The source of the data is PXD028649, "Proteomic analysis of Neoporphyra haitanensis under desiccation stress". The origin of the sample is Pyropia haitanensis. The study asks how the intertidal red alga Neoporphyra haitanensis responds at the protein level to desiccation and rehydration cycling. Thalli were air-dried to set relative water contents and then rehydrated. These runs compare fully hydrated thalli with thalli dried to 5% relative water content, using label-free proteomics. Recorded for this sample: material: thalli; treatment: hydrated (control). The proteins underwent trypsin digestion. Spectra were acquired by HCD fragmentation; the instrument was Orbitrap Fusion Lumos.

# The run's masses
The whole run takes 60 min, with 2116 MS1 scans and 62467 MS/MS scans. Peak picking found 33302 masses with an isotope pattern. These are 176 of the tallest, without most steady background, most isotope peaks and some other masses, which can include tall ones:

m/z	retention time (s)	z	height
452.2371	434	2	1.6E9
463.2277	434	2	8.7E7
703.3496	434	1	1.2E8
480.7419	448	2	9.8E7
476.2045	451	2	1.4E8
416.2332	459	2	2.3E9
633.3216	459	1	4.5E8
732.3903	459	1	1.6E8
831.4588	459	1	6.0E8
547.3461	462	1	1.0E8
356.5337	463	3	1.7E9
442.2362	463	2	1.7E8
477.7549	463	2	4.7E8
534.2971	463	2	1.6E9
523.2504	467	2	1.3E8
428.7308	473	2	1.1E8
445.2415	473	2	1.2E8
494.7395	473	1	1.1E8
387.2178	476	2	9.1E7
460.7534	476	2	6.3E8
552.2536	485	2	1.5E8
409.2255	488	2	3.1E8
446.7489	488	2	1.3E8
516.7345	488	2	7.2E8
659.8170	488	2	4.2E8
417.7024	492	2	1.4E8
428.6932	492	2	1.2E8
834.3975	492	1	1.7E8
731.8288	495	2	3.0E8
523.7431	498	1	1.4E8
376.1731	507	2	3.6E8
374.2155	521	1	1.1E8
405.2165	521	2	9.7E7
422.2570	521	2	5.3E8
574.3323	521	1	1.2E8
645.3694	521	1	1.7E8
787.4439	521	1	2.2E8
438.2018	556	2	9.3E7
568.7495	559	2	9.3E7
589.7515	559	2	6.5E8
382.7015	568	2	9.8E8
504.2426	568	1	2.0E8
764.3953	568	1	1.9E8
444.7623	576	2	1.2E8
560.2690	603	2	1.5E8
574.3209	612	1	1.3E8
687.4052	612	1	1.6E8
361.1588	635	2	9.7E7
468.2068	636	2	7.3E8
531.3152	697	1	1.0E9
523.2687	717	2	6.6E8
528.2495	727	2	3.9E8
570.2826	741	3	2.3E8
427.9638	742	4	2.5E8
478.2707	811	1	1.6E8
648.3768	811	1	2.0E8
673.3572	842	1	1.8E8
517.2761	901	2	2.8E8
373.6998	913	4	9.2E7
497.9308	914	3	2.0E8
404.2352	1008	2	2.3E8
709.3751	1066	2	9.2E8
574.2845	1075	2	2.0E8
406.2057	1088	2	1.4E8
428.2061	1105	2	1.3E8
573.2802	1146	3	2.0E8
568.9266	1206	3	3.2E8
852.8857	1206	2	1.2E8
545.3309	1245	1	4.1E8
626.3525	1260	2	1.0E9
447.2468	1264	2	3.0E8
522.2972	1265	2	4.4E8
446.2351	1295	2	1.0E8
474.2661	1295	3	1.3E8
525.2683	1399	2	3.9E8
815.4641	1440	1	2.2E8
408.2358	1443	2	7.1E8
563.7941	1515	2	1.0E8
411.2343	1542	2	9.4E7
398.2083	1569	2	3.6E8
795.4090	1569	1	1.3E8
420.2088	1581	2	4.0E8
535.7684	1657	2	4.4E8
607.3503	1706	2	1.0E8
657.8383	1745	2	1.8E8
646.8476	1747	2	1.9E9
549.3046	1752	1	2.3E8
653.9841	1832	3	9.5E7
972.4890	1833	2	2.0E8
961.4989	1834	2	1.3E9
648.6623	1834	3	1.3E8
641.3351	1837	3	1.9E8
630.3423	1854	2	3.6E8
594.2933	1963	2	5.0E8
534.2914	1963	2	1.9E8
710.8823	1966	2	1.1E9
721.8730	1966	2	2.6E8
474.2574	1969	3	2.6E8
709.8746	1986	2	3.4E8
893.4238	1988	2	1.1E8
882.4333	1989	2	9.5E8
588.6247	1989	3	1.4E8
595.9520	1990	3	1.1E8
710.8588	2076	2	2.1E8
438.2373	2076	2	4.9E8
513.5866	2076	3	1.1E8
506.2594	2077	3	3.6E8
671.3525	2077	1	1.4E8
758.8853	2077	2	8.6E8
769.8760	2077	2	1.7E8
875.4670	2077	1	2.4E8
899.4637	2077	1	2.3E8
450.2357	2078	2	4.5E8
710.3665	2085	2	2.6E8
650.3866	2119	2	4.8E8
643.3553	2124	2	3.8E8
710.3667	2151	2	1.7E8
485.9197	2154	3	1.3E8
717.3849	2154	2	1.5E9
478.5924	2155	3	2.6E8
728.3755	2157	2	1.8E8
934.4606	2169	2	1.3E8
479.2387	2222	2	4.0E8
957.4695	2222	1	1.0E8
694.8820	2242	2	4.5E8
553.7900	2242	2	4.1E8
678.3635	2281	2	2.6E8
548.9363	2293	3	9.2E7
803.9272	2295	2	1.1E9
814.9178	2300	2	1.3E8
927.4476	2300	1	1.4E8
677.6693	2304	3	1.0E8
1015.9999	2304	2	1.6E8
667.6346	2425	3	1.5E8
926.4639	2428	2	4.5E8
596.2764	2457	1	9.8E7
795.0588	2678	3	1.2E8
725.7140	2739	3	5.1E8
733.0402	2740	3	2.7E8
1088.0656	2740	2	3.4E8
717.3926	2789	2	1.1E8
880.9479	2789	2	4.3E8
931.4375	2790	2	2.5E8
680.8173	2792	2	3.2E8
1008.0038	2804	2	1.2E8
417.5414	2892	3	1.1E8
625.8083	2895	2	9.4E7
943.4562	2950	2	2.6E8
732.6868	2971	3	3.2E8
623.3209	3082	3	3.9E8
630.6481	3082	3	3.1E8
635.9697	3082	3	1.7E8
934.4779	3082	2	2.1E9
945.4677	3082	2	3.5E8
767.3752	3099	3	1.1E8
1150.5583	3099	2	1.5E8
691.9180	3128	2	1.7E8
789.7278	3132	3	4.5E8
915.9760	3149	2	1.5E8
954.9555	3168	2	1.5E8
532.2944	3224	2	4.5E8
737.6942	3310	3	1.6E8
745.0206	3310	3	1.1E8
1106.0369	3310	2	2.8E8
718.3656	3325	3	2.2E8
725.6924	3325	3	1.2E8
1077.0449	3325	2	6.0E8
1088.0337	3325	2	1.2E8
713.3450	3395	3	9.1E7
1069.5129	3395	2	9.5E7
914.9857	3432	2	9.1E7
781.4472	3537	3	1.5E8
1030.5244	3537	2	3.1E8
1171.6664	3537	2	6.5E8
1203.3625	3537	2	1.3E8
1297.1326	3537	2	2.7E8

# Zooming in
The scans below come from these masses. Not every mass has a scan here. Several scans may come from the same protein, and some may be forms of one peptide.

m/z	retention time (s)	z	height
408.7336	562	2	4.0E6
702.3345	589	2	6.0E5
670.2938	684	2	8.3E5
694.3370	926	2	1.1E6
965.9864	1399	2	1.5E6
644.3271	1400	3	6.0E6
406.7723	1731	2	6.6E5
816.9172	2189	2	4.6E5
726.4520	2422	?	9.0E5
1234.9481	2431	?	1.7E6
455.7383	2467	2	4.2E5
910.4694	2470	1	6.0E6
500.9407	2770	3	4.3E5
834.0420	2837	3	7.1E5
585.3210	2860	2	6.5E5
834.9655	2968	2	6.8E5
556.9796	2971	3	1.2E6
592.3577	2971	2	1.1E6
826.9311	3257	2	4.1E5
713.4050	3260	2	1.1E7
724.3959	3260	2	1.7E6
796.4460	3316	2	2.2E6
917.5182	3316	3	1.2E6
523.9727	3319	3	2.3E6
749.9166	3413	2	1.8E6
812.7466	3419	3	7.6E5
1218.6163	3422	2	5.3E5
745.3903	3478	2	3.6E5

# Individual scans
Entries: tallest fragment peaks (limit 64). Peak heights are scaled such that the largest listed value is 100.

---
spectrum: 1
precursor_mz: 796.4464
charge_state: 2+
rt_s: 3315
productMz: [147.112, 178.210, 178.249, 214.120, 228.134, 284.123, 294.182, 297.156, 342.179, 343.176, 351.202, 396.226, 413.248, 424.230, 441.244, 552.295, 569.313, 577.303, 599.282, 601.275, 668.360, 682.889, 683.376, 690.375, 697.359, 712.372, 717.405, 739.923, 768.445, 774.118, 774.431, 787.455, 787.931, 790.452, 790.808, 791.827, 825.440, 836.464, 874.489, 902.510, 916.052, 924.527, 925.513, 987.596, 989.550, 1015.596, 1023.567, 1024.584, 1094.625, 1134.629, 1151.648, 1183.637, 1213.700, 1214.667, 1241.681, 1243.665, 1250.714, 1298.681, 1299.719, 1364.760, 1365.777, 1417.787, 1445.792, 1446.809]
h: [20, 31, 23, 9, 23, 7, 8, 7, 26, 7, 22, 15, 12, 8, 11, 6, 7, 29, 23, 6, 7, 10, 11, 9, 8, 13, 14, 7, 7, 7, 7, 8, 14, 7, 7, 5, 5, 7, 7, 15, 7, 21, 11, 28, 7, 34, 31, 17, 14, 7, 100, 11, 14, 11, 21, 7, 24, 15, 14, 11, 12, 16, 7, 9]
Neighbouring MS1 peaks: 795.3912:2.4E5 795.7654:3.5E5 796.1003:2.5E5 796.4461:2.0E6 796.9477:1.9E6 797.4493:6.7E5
Peptide: unidentified

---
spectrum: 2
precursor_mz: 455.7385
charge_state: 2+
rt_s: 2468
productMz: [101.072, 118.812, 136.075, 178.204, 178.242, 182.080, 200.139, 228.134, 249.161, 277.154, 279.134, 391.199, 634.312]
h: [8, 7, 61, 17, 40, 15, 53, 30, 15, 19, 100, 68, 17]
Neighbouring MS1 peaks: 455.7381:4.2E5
Peptide: NLYIQPY - 0.95
Identified fragments:
182.080: y1
279.134: y2
228.134: b2
391.199: b3
200.139: a2
249.161: internal LY-28
277.154: internal LY
101.072: imm(Q)
136.075: imm(Y)

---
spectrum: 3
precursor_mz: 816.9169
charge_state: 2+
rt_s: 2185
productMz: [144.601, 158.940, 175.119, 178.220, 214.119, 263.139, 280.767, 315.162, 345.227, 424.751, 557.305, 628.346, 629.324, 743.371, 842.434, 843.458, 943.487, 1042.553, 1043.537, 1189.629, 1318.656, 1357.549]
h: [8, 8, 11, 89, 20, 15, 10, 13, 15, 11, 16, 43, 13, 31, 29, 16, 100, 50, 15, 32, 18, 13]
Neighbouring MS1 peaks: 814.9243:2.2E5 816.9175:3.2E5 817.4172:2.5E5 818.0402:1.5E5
Peptide: VNTEFVTVDAPDAVR - 0.99
Identified fragments:
175.119: y1
345.227: y3
557.305: y5
628.346: y6
743.371: y7
842.434: y8
943.487: y9
1042.553: y10
1189.629: y11
1318.656: y12
214.119: b2
315.162: b3

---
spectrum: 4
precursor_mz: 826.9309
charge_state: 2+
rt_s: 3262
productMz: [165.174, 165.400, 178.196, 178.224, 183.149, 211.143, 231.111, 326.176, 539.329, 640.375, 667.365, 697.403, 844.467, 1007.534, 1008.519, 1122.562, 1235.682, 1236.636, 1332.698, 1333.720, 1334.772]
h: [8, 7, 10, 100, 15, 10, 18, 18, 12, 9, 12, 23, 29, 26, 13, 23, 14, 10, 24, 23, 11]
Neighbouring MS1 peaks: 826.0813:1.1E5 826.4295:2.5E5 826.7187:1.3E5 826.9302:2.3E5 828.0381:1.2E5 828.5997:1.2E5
Peptide: FTAPLDYFGTPGLPR picked at isotope +1 - 0.99
Identified fragments:
539.329: y5
640.375: y6
697.403: y7
844.467: y8
1007.534: y9
1122.562: y10
1332.698: y12
231.111: b2-18

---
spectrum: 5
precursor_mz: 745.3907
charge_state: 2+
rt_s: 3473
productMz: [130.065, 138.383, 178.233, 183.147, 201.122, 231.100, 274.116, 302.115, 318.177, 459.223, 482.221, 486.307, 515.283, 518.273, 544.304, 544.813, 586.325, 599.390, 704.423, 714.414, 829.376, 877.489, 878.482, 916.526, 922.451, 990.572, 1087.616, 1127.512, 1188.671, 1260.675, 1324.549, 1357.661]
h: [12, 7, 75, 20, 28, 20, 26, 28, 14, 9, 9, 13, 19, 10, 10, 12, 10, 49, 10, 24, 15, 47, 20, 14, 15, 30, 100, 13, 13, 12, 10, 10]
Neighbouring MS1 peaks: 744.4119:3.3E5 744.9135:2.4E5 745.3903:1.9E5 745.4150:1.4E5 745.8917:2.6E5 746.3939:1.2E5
Peptide: DWTPLYDLPTLR - 0.99
Identified fragments:
486.307: y4
599.390: y5
714.414: y6
877.489: y7
990.572: y8
1087.616: y9
544.304: y9^2
1188.671: y10
302.115: b2
586.325: y10-17^2
274.116: a2

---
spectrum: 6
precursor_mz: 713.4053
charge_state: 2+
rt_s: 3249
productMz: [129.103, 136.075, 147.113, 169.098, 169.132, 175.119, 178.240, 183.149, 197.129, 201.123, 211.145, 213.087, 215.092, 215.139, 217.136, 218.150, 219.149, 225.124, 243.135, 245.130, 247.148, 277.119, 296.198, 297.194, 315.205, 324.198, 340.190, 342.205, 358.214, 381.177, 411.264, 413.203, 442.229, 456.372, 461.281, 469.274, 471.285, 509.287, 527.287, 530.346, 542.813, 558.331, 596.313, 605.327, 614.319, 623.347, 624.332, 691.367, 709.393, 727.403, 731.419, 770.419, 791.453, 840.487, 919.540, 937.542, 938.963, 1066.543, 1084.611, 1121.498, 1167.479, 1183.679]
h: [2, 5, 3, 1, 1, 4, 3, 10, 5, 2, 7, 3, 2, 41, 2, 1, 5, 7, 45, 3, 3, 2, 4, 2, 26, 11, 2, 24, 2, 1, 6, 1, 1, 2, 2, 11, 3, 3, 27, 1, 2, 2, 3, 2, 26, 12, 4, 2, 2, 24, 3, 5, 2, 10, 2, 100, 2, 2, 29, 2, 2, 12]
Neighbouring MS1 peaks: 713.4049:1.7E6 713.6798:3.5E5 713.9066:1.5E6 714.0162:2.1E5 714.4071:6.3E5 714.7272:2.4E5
Peptide: EIVFPILSPDPAK - 0.99
Identified fragments:
147.113: y1
218.150: y2
315.205: y3
527.287: y5
614.319: y6
727.403: y7
840.487: y8
937.542: y9
469.274: y9^2
1084.611: y10
542.813: y10^2
1183.679: y11
243.135: b2
342.205: b3
129.103: y1-18
201.123: y2-17
297.194: y3-18
413.203: y4-17
596.313: y6-18
709.393: y7-18
919.540: y9-18
225.124: b2-18
324.198: b3-18
215.139: a2
169.098: internal PA
183.149: internal PI-28
211.145: internal PI
213.087: internal PD
217.136: internal FP-28
219.149: internal VF-28
245.130: internal FP
247.148: internal VF
358.214: internal FPI
381.177: internal PDPA
411.264: internal PILS
623.347: internal PILSPD

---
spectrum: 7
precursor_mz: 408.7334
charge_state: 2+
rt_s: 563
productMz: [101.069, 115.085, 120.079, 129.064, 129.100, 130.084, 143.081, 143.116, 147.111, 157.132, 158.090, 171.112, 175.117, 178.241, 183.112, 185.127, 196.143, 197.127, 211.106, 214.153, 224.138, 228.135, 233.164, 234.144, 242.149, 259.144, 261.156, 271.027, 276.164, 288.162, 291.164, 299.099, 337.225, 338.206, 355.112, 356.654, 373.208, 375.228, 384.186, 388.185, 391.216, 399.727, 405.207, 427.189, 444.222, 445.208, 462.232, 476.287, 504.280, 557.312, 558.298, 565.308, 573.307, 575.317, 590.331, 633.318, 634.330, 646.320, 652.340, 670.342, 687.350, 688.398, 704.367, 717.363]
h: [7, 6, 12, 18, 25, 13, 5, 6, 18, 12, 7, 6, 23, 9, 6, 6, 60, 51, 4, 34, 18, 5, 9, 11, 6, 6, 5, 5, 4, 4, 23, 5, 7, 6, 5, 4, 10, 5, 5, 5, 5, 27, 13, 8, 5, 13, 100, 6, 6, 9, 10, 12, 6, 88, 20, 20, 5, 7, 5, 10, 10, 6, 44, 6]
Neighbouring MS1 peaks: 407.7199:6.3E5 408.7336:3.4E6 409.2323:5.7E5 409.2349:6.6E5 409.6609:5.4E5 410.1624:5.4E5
Peptide: QILGNGSK - 0.99
Identified fragments:
147.111: y1
234.144: y2
291.164: y3
405.207: y4
462.232: y5
575.317: y6
288.162: y6^2
688.398: y7
242.149: b2
670.342: b7
129.100: y1-18
130.084: y1-17
388.185: y4-17
444.222: y5-18
445.208: y5-17
557.312: y6-18
558.298: y6-17
224.138: b2-18
337.225: b3-18
338.206: b3-17
565.308: b6-18
652.340: b7-18
101.069: a1
214.153: a2
399.727: prec-18^2
143.116: internal LG-28
171.112: internal LG

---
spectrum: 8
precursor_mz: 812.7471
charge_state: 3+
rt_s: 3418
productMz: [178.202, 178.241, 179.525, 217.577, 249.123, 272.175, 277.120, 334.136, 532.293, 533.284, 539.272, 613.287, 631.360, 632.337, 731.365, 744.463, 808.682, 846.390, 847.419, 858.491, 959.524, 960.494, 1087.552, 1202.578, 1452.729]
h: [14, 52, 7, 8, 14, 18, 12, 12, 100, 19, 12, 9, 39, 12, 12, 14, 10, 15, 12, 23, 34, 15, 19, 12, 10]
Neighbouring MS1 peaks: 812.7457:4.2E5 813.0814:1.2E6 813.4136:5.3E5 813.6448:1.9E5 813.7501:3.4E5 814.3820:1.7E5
Peptide: FEGALNVDINEFQTNLVPYPR - 0.99
Identified fragments:
272.175: y2
532.293: y4
631.360: y5
858.491: y7
959.524: y8
277.120: b2
334.136: b3
731.365: b7
846.390: b8
1202.578: b11
249.123: a2

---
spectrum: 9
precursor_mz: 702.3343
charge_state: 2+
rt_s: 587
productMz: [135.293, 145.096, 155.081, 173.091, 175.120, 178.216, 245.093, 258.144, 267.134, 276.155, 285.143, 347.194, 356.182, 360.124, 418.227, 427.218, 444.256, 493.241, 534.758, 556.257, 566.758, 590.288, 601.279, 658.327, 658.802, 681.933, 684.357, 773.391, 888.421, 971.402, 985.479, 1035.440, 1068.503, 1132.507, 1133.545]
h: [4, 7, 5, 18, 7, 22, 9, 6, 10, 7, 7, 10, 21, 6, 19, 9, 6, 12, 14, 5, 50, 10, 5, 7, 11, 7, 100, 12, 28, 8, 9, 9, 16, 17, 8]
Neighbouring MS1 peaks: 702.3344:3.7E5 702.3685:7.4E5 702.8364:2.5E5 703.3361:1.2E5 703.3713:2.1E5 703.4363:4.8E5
Peptide: TAVPM(+15.99)DAGSNPTAR - 0.99
Identified fragments:
175.120: y1
444.256: y4
773.391: y8
888.421: y9
1035.440: y10
1132.507: y11
566.758: y11^2
173.091: b2
1068.503: y11-64
534.758: y11-64^2
155.081: b2-18
145.096: a2
360.124: internal PM(+15.99)D

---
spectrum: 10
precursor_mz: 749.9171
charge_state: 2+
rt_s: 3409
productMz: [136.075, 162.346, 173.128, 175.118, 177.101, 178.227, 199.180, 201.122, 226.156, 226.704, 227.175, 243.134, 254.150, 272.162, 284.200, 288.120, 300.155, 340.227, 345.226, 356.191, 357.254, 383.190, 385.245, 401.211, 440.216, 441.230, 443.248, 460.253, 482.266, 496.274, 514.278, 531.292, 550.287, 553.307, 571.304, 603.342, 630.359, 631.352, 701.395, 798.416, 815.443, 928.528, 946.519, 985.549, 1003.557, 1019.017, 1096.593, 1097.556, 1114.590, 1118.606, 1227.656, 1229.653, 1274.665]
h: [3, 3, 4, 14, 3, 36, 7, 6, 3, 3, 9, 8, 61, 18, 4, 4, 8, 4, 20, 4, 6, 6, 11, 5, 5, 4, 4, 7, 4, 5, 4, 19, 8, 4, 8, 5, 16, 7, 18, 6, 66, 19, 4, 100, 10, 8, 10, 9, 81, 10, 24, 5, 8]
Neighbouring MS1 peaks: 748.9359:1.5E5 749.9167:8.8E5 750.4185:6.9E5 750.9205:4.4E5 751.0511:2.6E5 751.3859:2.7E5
Peptide: ASLLEGINAVADAVR - 0.99
Identified fragments:
175.118: y1
345.226: y3
460.253: y4
531.292: y5
630.359: y6
701.395: y7
815.443: y8
928.528: y9
985.549: y10
1114.590: y11
1227.656: y12
272.162: b3
385.245: b4
514.278: b5
571.304: b6
798.416: y8-17
1096.593: y11-18
1097.556: y11-17
254.150: b3-18
496.274: b5-18
553.307: b6-18
199.180: internal LL-28
227.175: internal LL
243.134: internal LE
300.155: internal LEG
356.191: internal GINA
443.248: internal SLLE

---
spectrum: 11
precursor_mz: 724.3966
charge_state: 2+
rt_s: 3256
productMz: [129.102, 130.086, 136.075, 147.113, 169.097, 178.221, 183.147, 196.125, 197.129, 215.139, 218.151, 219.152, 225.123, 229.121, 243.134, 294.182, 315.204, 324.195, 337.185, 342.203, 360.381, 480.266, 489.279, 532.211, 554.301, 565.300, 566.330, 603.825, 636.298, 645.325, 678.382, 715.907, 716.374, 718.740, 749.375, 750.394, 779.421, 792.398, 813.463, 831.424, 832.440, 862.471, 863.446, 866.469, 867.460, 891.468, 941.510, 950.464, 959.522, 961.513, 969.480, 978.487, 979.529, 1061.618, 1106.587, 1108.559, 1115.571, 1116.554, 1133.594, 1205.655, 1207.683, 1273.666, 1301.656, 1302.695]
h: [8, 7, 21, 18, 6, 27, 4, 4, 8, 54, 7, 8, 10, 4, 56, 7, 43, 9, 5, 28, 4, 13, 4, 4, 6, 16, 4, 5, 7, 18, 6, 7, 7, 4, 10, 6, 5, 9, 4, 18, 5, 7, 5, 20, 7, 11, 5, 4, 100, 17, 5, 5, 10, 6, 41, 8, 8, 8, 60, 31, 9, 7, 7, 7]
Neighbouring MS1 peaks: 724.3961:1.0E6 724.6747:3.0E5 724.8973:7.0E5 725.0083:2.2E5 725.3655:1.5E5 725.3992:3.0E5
Relative to scan 6, this peptide measures about 21.98 Da heavier. Shared peaks include that scan's b2, b3, y1, y2 and y3. Moved by the same mass, divided by the ion's charge: that scan's y6 to 636.298, y7 to 749.375, y8 to 862.471, y9 to 959.522, y9^2 to 480.266.
Peptide: EIVFPILSPDPAK + a sodium ion in place of a proton (+21.982 Da) (site open) - 0.90
Identified fragments:
147.113: y1
218.151: y2
315.204: y3
636.298: y6
749.375: y7
862.471: y8
959.522: y9
480.266: y9^2
1106.587: y10
1205.655: y11
243.134: b2
342.203: b3
489.279: b4
1133.594: b10
1301.656: b12
129.102: y1-18
130.086: y1-17
941.510: y9-18
225.123: b2-18
324.195: b3-18
1115.571: b10-18
215.139: a2
169.097: internal PA
645.325: internal PILSPD(+21.98)

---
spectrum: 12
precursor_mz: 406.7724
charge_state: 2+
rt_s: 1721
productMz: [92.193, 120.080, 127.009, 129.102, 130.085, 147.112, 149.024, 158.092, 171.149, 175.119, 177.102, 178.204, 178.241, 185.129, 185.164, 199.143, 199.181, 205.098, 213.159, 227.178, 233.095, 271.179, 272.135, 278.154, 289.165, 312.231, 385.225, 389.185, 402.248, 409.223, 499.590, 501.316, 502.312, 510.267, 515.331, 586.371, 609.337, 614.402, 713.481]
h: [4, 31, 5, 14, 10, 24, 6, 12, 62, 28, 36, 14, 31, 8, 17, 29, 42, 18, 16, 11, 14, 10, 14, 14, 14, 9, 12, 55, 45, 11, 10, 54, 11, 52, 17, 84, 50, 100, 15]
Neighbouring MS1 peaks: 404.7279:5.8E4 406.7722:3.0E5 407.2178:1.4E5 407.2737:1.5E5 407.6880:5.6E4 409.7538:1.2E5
Peptide: VVIVLGGR - 0.98
Identified fragments:
175.119: y1
289.165: y3
402.248: y4
501.316: y5
614.402: y6
713.481: y7
199.143: b2
312.231: b3
158.092: y1-17
272.135: y3-17
385.225: y4-17
171.149: a2

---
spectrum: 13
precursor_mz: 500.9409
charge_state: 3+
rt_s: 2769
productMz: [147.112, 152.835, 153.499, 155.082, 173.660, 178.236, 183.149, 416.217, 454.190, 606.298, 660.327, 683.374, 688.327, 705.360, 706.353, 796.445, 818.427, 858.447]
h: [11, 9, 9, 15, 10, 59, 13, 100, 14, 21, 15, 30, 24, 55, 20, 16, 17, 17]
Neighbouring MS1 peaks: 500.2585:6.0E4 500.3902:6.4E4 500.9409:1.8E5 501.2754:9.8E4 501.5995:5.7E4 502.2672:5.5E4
Peptide: QDNILVIGPIPGDK, carrying a sodium ion in place of a proton (+21.982 Da) at an undetermined site - 0.40
Identified fragments:
147.112: y1
416.217: y4
683.374: y7
796.445: y8
606.298: b5
705.360: b6
818.427: b7
688.327: b6-17
858.447: b8-17
155.082: internal GP

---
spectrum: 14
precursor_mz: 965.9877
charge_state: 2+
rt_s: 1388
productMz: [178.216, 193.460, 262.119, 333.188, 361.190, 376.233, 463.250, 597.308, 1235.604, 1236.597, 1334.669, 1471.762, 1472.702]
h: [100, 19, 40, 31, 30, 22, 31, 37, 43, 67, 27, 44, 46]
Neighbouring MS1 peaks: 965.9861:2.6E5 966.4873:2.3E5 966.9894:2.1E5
Peptide: GGFVVHVTNSNNIESTQK - 0.90
Identified fragments:
463.250: y4
1235.604: y11
1334.669: y12
262.119: b3
361.190: b4
597.308: b6

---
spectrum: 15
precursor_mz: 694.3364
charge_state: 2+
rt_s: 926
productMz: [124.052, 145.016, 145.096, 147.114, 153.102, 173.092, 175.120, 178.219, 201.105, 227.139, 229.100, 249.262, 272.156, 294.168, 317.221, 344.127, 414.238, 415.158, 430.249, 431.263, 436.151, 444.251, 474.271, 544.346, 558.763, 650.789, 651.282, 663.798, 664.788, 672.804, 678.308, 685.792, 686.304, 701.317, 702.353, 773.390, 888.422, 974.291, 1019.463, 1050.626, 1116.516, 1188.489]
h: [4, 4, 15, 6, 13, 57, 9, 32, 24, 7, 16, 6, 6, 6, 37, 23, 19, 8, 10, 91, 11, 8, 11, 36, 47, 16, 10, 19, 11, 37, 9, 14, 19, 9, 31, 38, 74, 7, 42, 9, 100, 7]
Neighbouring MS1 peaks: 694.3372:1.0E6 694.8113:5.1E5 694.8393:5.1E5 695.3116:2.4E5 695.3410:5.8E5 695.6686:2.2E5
Relative to scan 9, the neutral mass is about 16.00 Da lighter. Recurring here: that scan's b2, y1, y4, y8 and y9. Shifted by that mass, divided by the ion's charge: that scan's y10 to 1019.463, y11 to 1116.516, y11^2 to 558.763.
Peptide: TAVPMDAGSNPTAR - 0.99
Identified fragments:
175.120: y1
444.251: y4
702.353: y7
773.390: y8
888.422: y9
1019.463: y10
1116.516: y11
558.763: y11^2
173.092: b2
272.156: b3
686.304: b7
145.096: a2
201.105: internal PM-28
229.100: internal PM
344.127: internal PMD

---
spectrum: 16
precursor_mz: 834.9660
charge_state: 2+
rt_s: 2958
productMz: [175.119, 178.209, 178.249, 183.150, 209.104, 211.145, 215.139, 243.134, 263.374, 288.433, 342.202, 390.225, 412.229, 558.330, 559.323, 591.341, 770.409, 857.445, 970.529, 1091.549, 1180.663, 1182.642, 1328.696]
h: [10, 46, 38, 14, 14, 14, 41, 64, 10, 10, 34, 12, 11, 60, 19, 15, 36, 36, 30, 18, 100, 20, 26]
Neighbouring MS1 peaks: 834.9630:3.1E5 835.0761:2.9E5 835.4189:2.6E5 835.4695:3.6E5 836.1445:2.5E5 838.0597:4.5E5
Against scan 6, this peptide measures about 243.12 Da heavier. Recurring here: that scan's b2 and b3. Shifted by that mass: scan 6's y3 to 558.330 (y5 here), y5 to 770.409 (y7 here), y6 to 857.445 (y8 here), y7 to 970.529 (y9 here), y9 to 1180.663 (y11 here).
Peptide: EIVFPILSPDPAKDK - 0.99
Identified fragments:
558.330: y5
770.409: y7
857.445: y8
970.529: y9
1180.663: y11
243.134: b2
342.202: b3
215.139: a2
183.150: internal PI-28
211.145: internal PI

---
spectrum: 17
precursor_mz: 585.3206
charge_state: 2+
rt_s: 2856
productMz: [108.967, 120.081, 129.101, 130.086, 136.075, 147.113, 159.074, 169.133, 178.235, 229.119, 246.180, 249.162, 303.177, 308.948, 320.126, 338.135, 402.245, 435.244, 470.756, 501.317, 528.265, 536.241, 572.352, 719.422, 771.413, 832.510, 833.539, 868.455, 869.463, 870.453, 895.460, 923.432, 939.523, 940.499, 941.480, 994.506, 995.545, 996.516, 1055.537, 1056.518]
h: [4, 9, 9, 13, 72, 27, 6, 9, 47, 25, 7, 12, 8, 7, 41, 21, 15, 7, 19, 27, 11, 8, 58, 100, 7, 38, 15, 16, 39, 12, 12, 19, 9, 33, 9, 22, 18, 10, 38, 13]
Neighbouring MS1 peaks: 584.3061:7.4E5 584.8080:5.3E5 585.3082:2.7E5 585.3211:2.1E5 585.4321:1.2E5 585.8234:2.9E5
Peptide: SSYLFAVVAGR - 0.99
Identified fragments:
303.177: y3
402.245: y4
501.317: y5
572.352: y6
719.422: y7
832.510: y8
338.135: b3
320.126: b3-18
120.081: imm(F)
136.075: imm(Y)

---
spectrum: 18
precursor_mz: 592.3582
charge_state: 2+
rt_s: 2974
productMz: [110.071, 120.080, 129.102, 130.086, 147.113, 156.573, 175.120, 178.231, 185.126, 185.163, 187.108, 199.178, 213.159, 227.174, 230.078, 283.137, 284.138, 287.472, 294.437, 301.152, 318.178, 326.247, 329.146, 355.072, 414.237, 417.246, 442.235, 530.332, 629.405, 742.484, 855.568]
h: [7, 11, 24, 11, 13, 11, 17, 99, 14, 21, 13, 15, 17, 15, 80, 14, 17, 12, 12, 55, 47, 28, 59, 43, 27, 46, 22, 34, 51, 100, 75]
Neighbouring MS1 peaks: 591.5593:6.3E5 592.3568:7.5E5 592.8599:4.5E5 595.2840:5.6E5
Peptide: GGDVILVLVGNK - 0.99
Identified fragments:
147.113: y1
318.178: y3
417.246: y4
530.332: y5
629.405: y6
742.484: y7
855.568: y8
230.078: b3
329.146: b4
442.235: b5
129.102: y1-18
130.086: y1-17
301.152: y3-17
414.237: a5
213.159: internal VI
227.174: internal IL
326.247: internal VIL

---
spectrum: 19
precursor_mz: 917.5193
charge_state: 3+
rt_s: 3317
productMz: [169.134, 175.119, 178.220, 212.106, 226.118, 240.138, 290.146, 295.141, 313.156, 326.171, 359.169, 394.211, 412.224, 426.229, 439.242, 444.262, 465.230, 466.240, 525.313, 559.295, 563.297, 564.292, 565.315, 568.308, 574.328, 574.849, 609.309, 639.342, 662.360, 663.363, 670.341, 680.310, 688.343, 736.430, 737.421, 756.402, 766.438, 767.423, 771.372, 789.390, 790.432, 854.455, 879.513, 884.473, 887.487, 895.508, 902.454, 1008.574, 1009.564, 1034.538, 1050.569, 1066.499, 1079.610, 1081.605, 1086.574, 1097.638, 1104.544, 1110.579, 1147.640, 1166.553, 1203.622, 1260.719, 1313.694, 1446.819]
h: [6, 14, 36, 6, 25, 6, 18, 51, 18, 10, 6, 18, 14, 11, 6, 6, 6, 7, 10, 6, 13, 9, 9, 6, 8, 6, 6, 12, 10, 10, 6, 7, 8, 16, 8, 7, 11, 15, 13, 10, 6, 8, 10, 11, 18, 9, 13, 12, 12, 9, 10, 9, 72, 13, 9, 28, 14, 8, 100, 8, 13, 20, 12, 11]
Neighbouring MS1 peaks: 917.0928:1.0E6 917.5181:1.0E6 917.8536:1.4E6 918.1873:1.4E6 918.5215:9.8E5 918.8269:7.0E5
Peptide: LAQKPVEIEAPQSVLPNTVFETIVK - 0.90
Identified fragments:
736.430: y6
1050.569: y9
1147.640: y10
574.328: y10^2
1260.719: y11
1446.819: y13
766.438: b7
879.513: b8
1008.574: b9
1079.610: b10
1081.605: b20^2
565.315: y10-18^2
326.171: internal PVE

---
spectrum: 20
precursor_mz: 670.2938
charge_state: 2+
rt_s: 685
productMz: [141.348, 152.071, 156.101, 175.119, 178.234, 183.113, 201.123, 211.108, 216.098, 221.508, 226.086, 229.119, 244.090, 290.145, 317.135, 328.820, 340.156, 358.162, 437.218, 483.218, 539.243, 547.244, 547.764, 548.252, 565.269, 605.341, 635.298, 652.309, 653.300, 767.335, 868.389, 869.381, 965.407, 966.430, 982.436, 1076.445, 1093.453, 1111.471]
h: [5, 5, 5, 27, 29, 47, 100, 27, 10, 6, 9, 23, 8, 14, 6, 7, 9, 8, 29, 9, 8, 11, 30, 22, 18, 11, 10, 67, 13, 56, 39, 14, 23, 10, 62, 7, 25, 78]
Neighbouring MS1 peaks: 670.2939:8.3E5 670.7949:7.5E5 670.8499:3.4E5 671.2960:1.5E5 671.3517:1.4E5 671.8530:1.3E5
Peptide: EVENTDSQFDR - 0.99
Identified fragments:
175.119: y1
290.145: y2
437.218: y3
565.269: y4
652.309: y5
767.335: y6
868.389: y7
982.436: y8
1111.471: y9
229.119: b2
358.162: b3
548.252: y4-17
965.407: y8-17
1093.453: y9-18
211.108: b2-18
340.156: b3-18
201.123: a2
216.098: internal NT

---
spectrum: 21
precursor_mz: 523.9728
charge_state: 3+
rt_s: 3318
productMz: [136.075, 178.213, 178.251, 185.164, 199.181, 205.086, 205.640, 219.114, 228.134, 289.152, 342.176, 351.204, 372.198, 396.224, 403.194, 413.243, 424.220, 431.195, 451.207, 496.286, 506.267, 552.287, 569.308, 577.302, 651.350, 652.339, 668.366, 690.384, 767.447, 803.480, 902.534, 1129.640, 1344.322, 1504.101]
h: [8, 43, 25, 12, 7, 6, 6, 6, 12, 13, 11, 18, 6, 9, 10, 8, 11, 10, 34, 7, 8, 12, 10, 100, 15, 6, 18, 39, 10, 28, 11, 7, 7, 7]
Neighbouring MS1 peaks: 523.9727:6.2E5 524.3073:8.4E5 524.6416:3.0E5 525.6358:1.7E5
Peptide: GGLNVGAVVILPEGFK - 0.99
Identified fragments:
351.204: y3
577.302: y5
289.152: y5^2
690.384: y6
803.480: y7
902.534: y8
1129.640: y11
228.134: b3
342.176: b4
569.308: b7
668.366: b8
767.447: b9
424.220: b5-17
552.287: b7-17
651.350: b8-17
431.195: internal PEGF

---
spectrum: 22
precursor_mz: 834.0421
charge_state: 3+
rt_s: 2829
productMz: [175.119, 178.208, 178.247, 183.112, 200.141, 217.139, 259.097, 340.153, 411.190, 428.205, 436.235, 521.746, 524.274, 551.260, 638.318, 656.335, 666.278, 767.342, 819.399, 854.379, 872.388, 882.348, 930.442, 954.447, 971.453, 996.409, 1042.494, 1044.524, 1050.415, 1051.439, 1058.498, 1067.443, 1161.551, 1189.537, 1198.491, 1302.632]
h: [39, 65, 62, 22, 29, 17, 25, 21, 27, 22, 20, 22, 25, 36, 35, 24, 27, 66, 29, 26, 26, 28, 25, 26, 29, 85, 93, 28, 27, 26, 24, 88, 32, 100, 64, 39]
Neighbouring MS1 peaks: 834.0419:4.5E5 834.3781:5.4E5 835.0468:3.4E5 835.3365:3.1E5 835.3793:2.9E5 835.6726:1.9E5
Peptide: EGGVDRQ(+0.98)EVAFLMANDTDDFNR - 0.90
Identified fragments:
175.119: y1
436.235: y3
551.260: y4
666.278: y5
767.342: y6
882.348: y7
996.409: y8
1067.443: y9
1198.491: y10
872.388: b8
971.453: b9
1042.494: b10
521.746: b10^2
1189.537: b11
1302.632: b12
1050.415: y9-17
854.379: b8-18

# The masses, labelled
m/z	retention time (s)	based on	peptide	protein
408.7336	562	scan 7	QILGNGSK	petA
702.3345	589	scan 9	TAVPM(+15.99)DAGSNPTAR	Uncharacterized protein (A0ACC3C7B1)
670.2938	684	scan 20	EVENTDSQFDR	Uncharacterized protein (A0ACC3C8U4)
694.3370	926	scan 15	TAVPMDAGSNPTAR	Uncharacterized protein (A0ACC3C7B1)
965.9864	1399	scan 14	GGFVVHVTNSNNIESTQK	petA
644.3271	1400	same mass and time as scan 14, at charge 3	GGFVVHVTNSNNIESTQK	petA
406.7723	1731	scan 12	VVIVLGGR	Uncharacterized protein (A0ACC3C7B1)
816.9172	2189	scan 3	VNTEFVTVDAPDAVR	Uncharacterized protein (A0ACC3BIV2)
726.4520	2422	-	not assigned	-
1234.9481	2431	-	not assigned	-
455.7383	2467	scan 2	NLYIQPY	petA
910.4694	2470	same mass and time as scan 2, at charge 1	NLYIQPY	petA
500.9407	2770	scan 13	QDNILVIGPIPGDK with a sodium ion in place of a proton (+21.982 Da) (unlocalised) (only a guess)	petA, if the peptide is right
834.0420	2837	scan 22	EGGVDRQ(+0.98)EVAFLMANDTDDFNR	Uncharacterized protein (A0ACC3BR16)
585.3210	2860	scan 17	SSYLFAVVAGR	Uncharacterized protein (A0ACC3BR16)
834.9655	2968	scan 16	EIVFPILSPDPAKDK	petA
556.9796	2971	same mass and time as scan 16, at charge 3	EIVFPILSPDPAKDK	petA
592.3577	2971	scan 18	GGDVILVLVGNK	Uncharacterized protein (A0ACC3BR54)
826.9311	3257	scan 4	FTAPLDYFGTPGLPR picked at isotope +1	Uncharacterized protein (A0ACC3C9V5)
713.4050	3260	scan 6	EIVFPILSPDPAK	petA
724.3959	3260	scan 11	EIVFPILSPDPAK with a sodium ion in place of a proton (+21.982 Da) (unlocalised)	petA
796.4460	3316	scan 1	not assigned	-
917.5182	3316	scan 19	LAQKPVEIEAPQSVLPNTVFETIVK	petA
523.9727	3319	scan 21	GGLNVGAVVILPEGFK	petA
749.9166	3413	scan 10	ASLLEGINAVADAVR	Uncharacterized protein (A0ACC3C8U4)
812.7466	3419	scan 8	FEGALNVDINEFQTNLVPYPR	Uncharacterized protein (A0ACC3C158)
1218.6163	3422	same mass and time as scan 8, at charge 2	FEGALNVDINEFQTNLVPYPR	Uncharacterized protein (A0ACC3C158)
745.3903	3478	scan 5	DWTPLYDLPTLR	Uncharacterized protein (A0ACC3C9V5)

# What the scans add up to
- Scans 2, 6, 7, 11, 14, 16, 19 and 21: 7 peptides of Cytochrome f (petA, M9PQX6, Pyropia haitanensis). These scans cover residues 62-86, 95-118, 135-141, 161-175 and 224-241 of its 320 residues. Scan 13 may belong here too.
- Scans 4 and 5: 2 peptides of Uncharacterized protein (I4F81_009069, A0ACC3C9V5, Pyropia yezoensis). These scans cover residues 217-231 and 702-713 of its 781 residues.
- Scans 9, 12 and 15: 2 peptides of Uncharacterized protein (I4F81_008511, A0ACC3C7B1, Pyropia yezoensis). These scans cover residues 10-17 and 95-108 of its 137 residues.
- Scans 10 and 20: 2 peptides of Uncharacterized protein (I4F81_008884, A0ACC3C8U4, Pyropia yezoensis). These scans cover residues 71-85 and 409-419 of its 602 residues.
- Scans 17 and 22: 2 peptides of Uncharacterized protein (I4F81_002967, A0ACC3BR16, Pyropia yezoensis). These scans cover residues 280-290 and 650-671 of its 986 residues.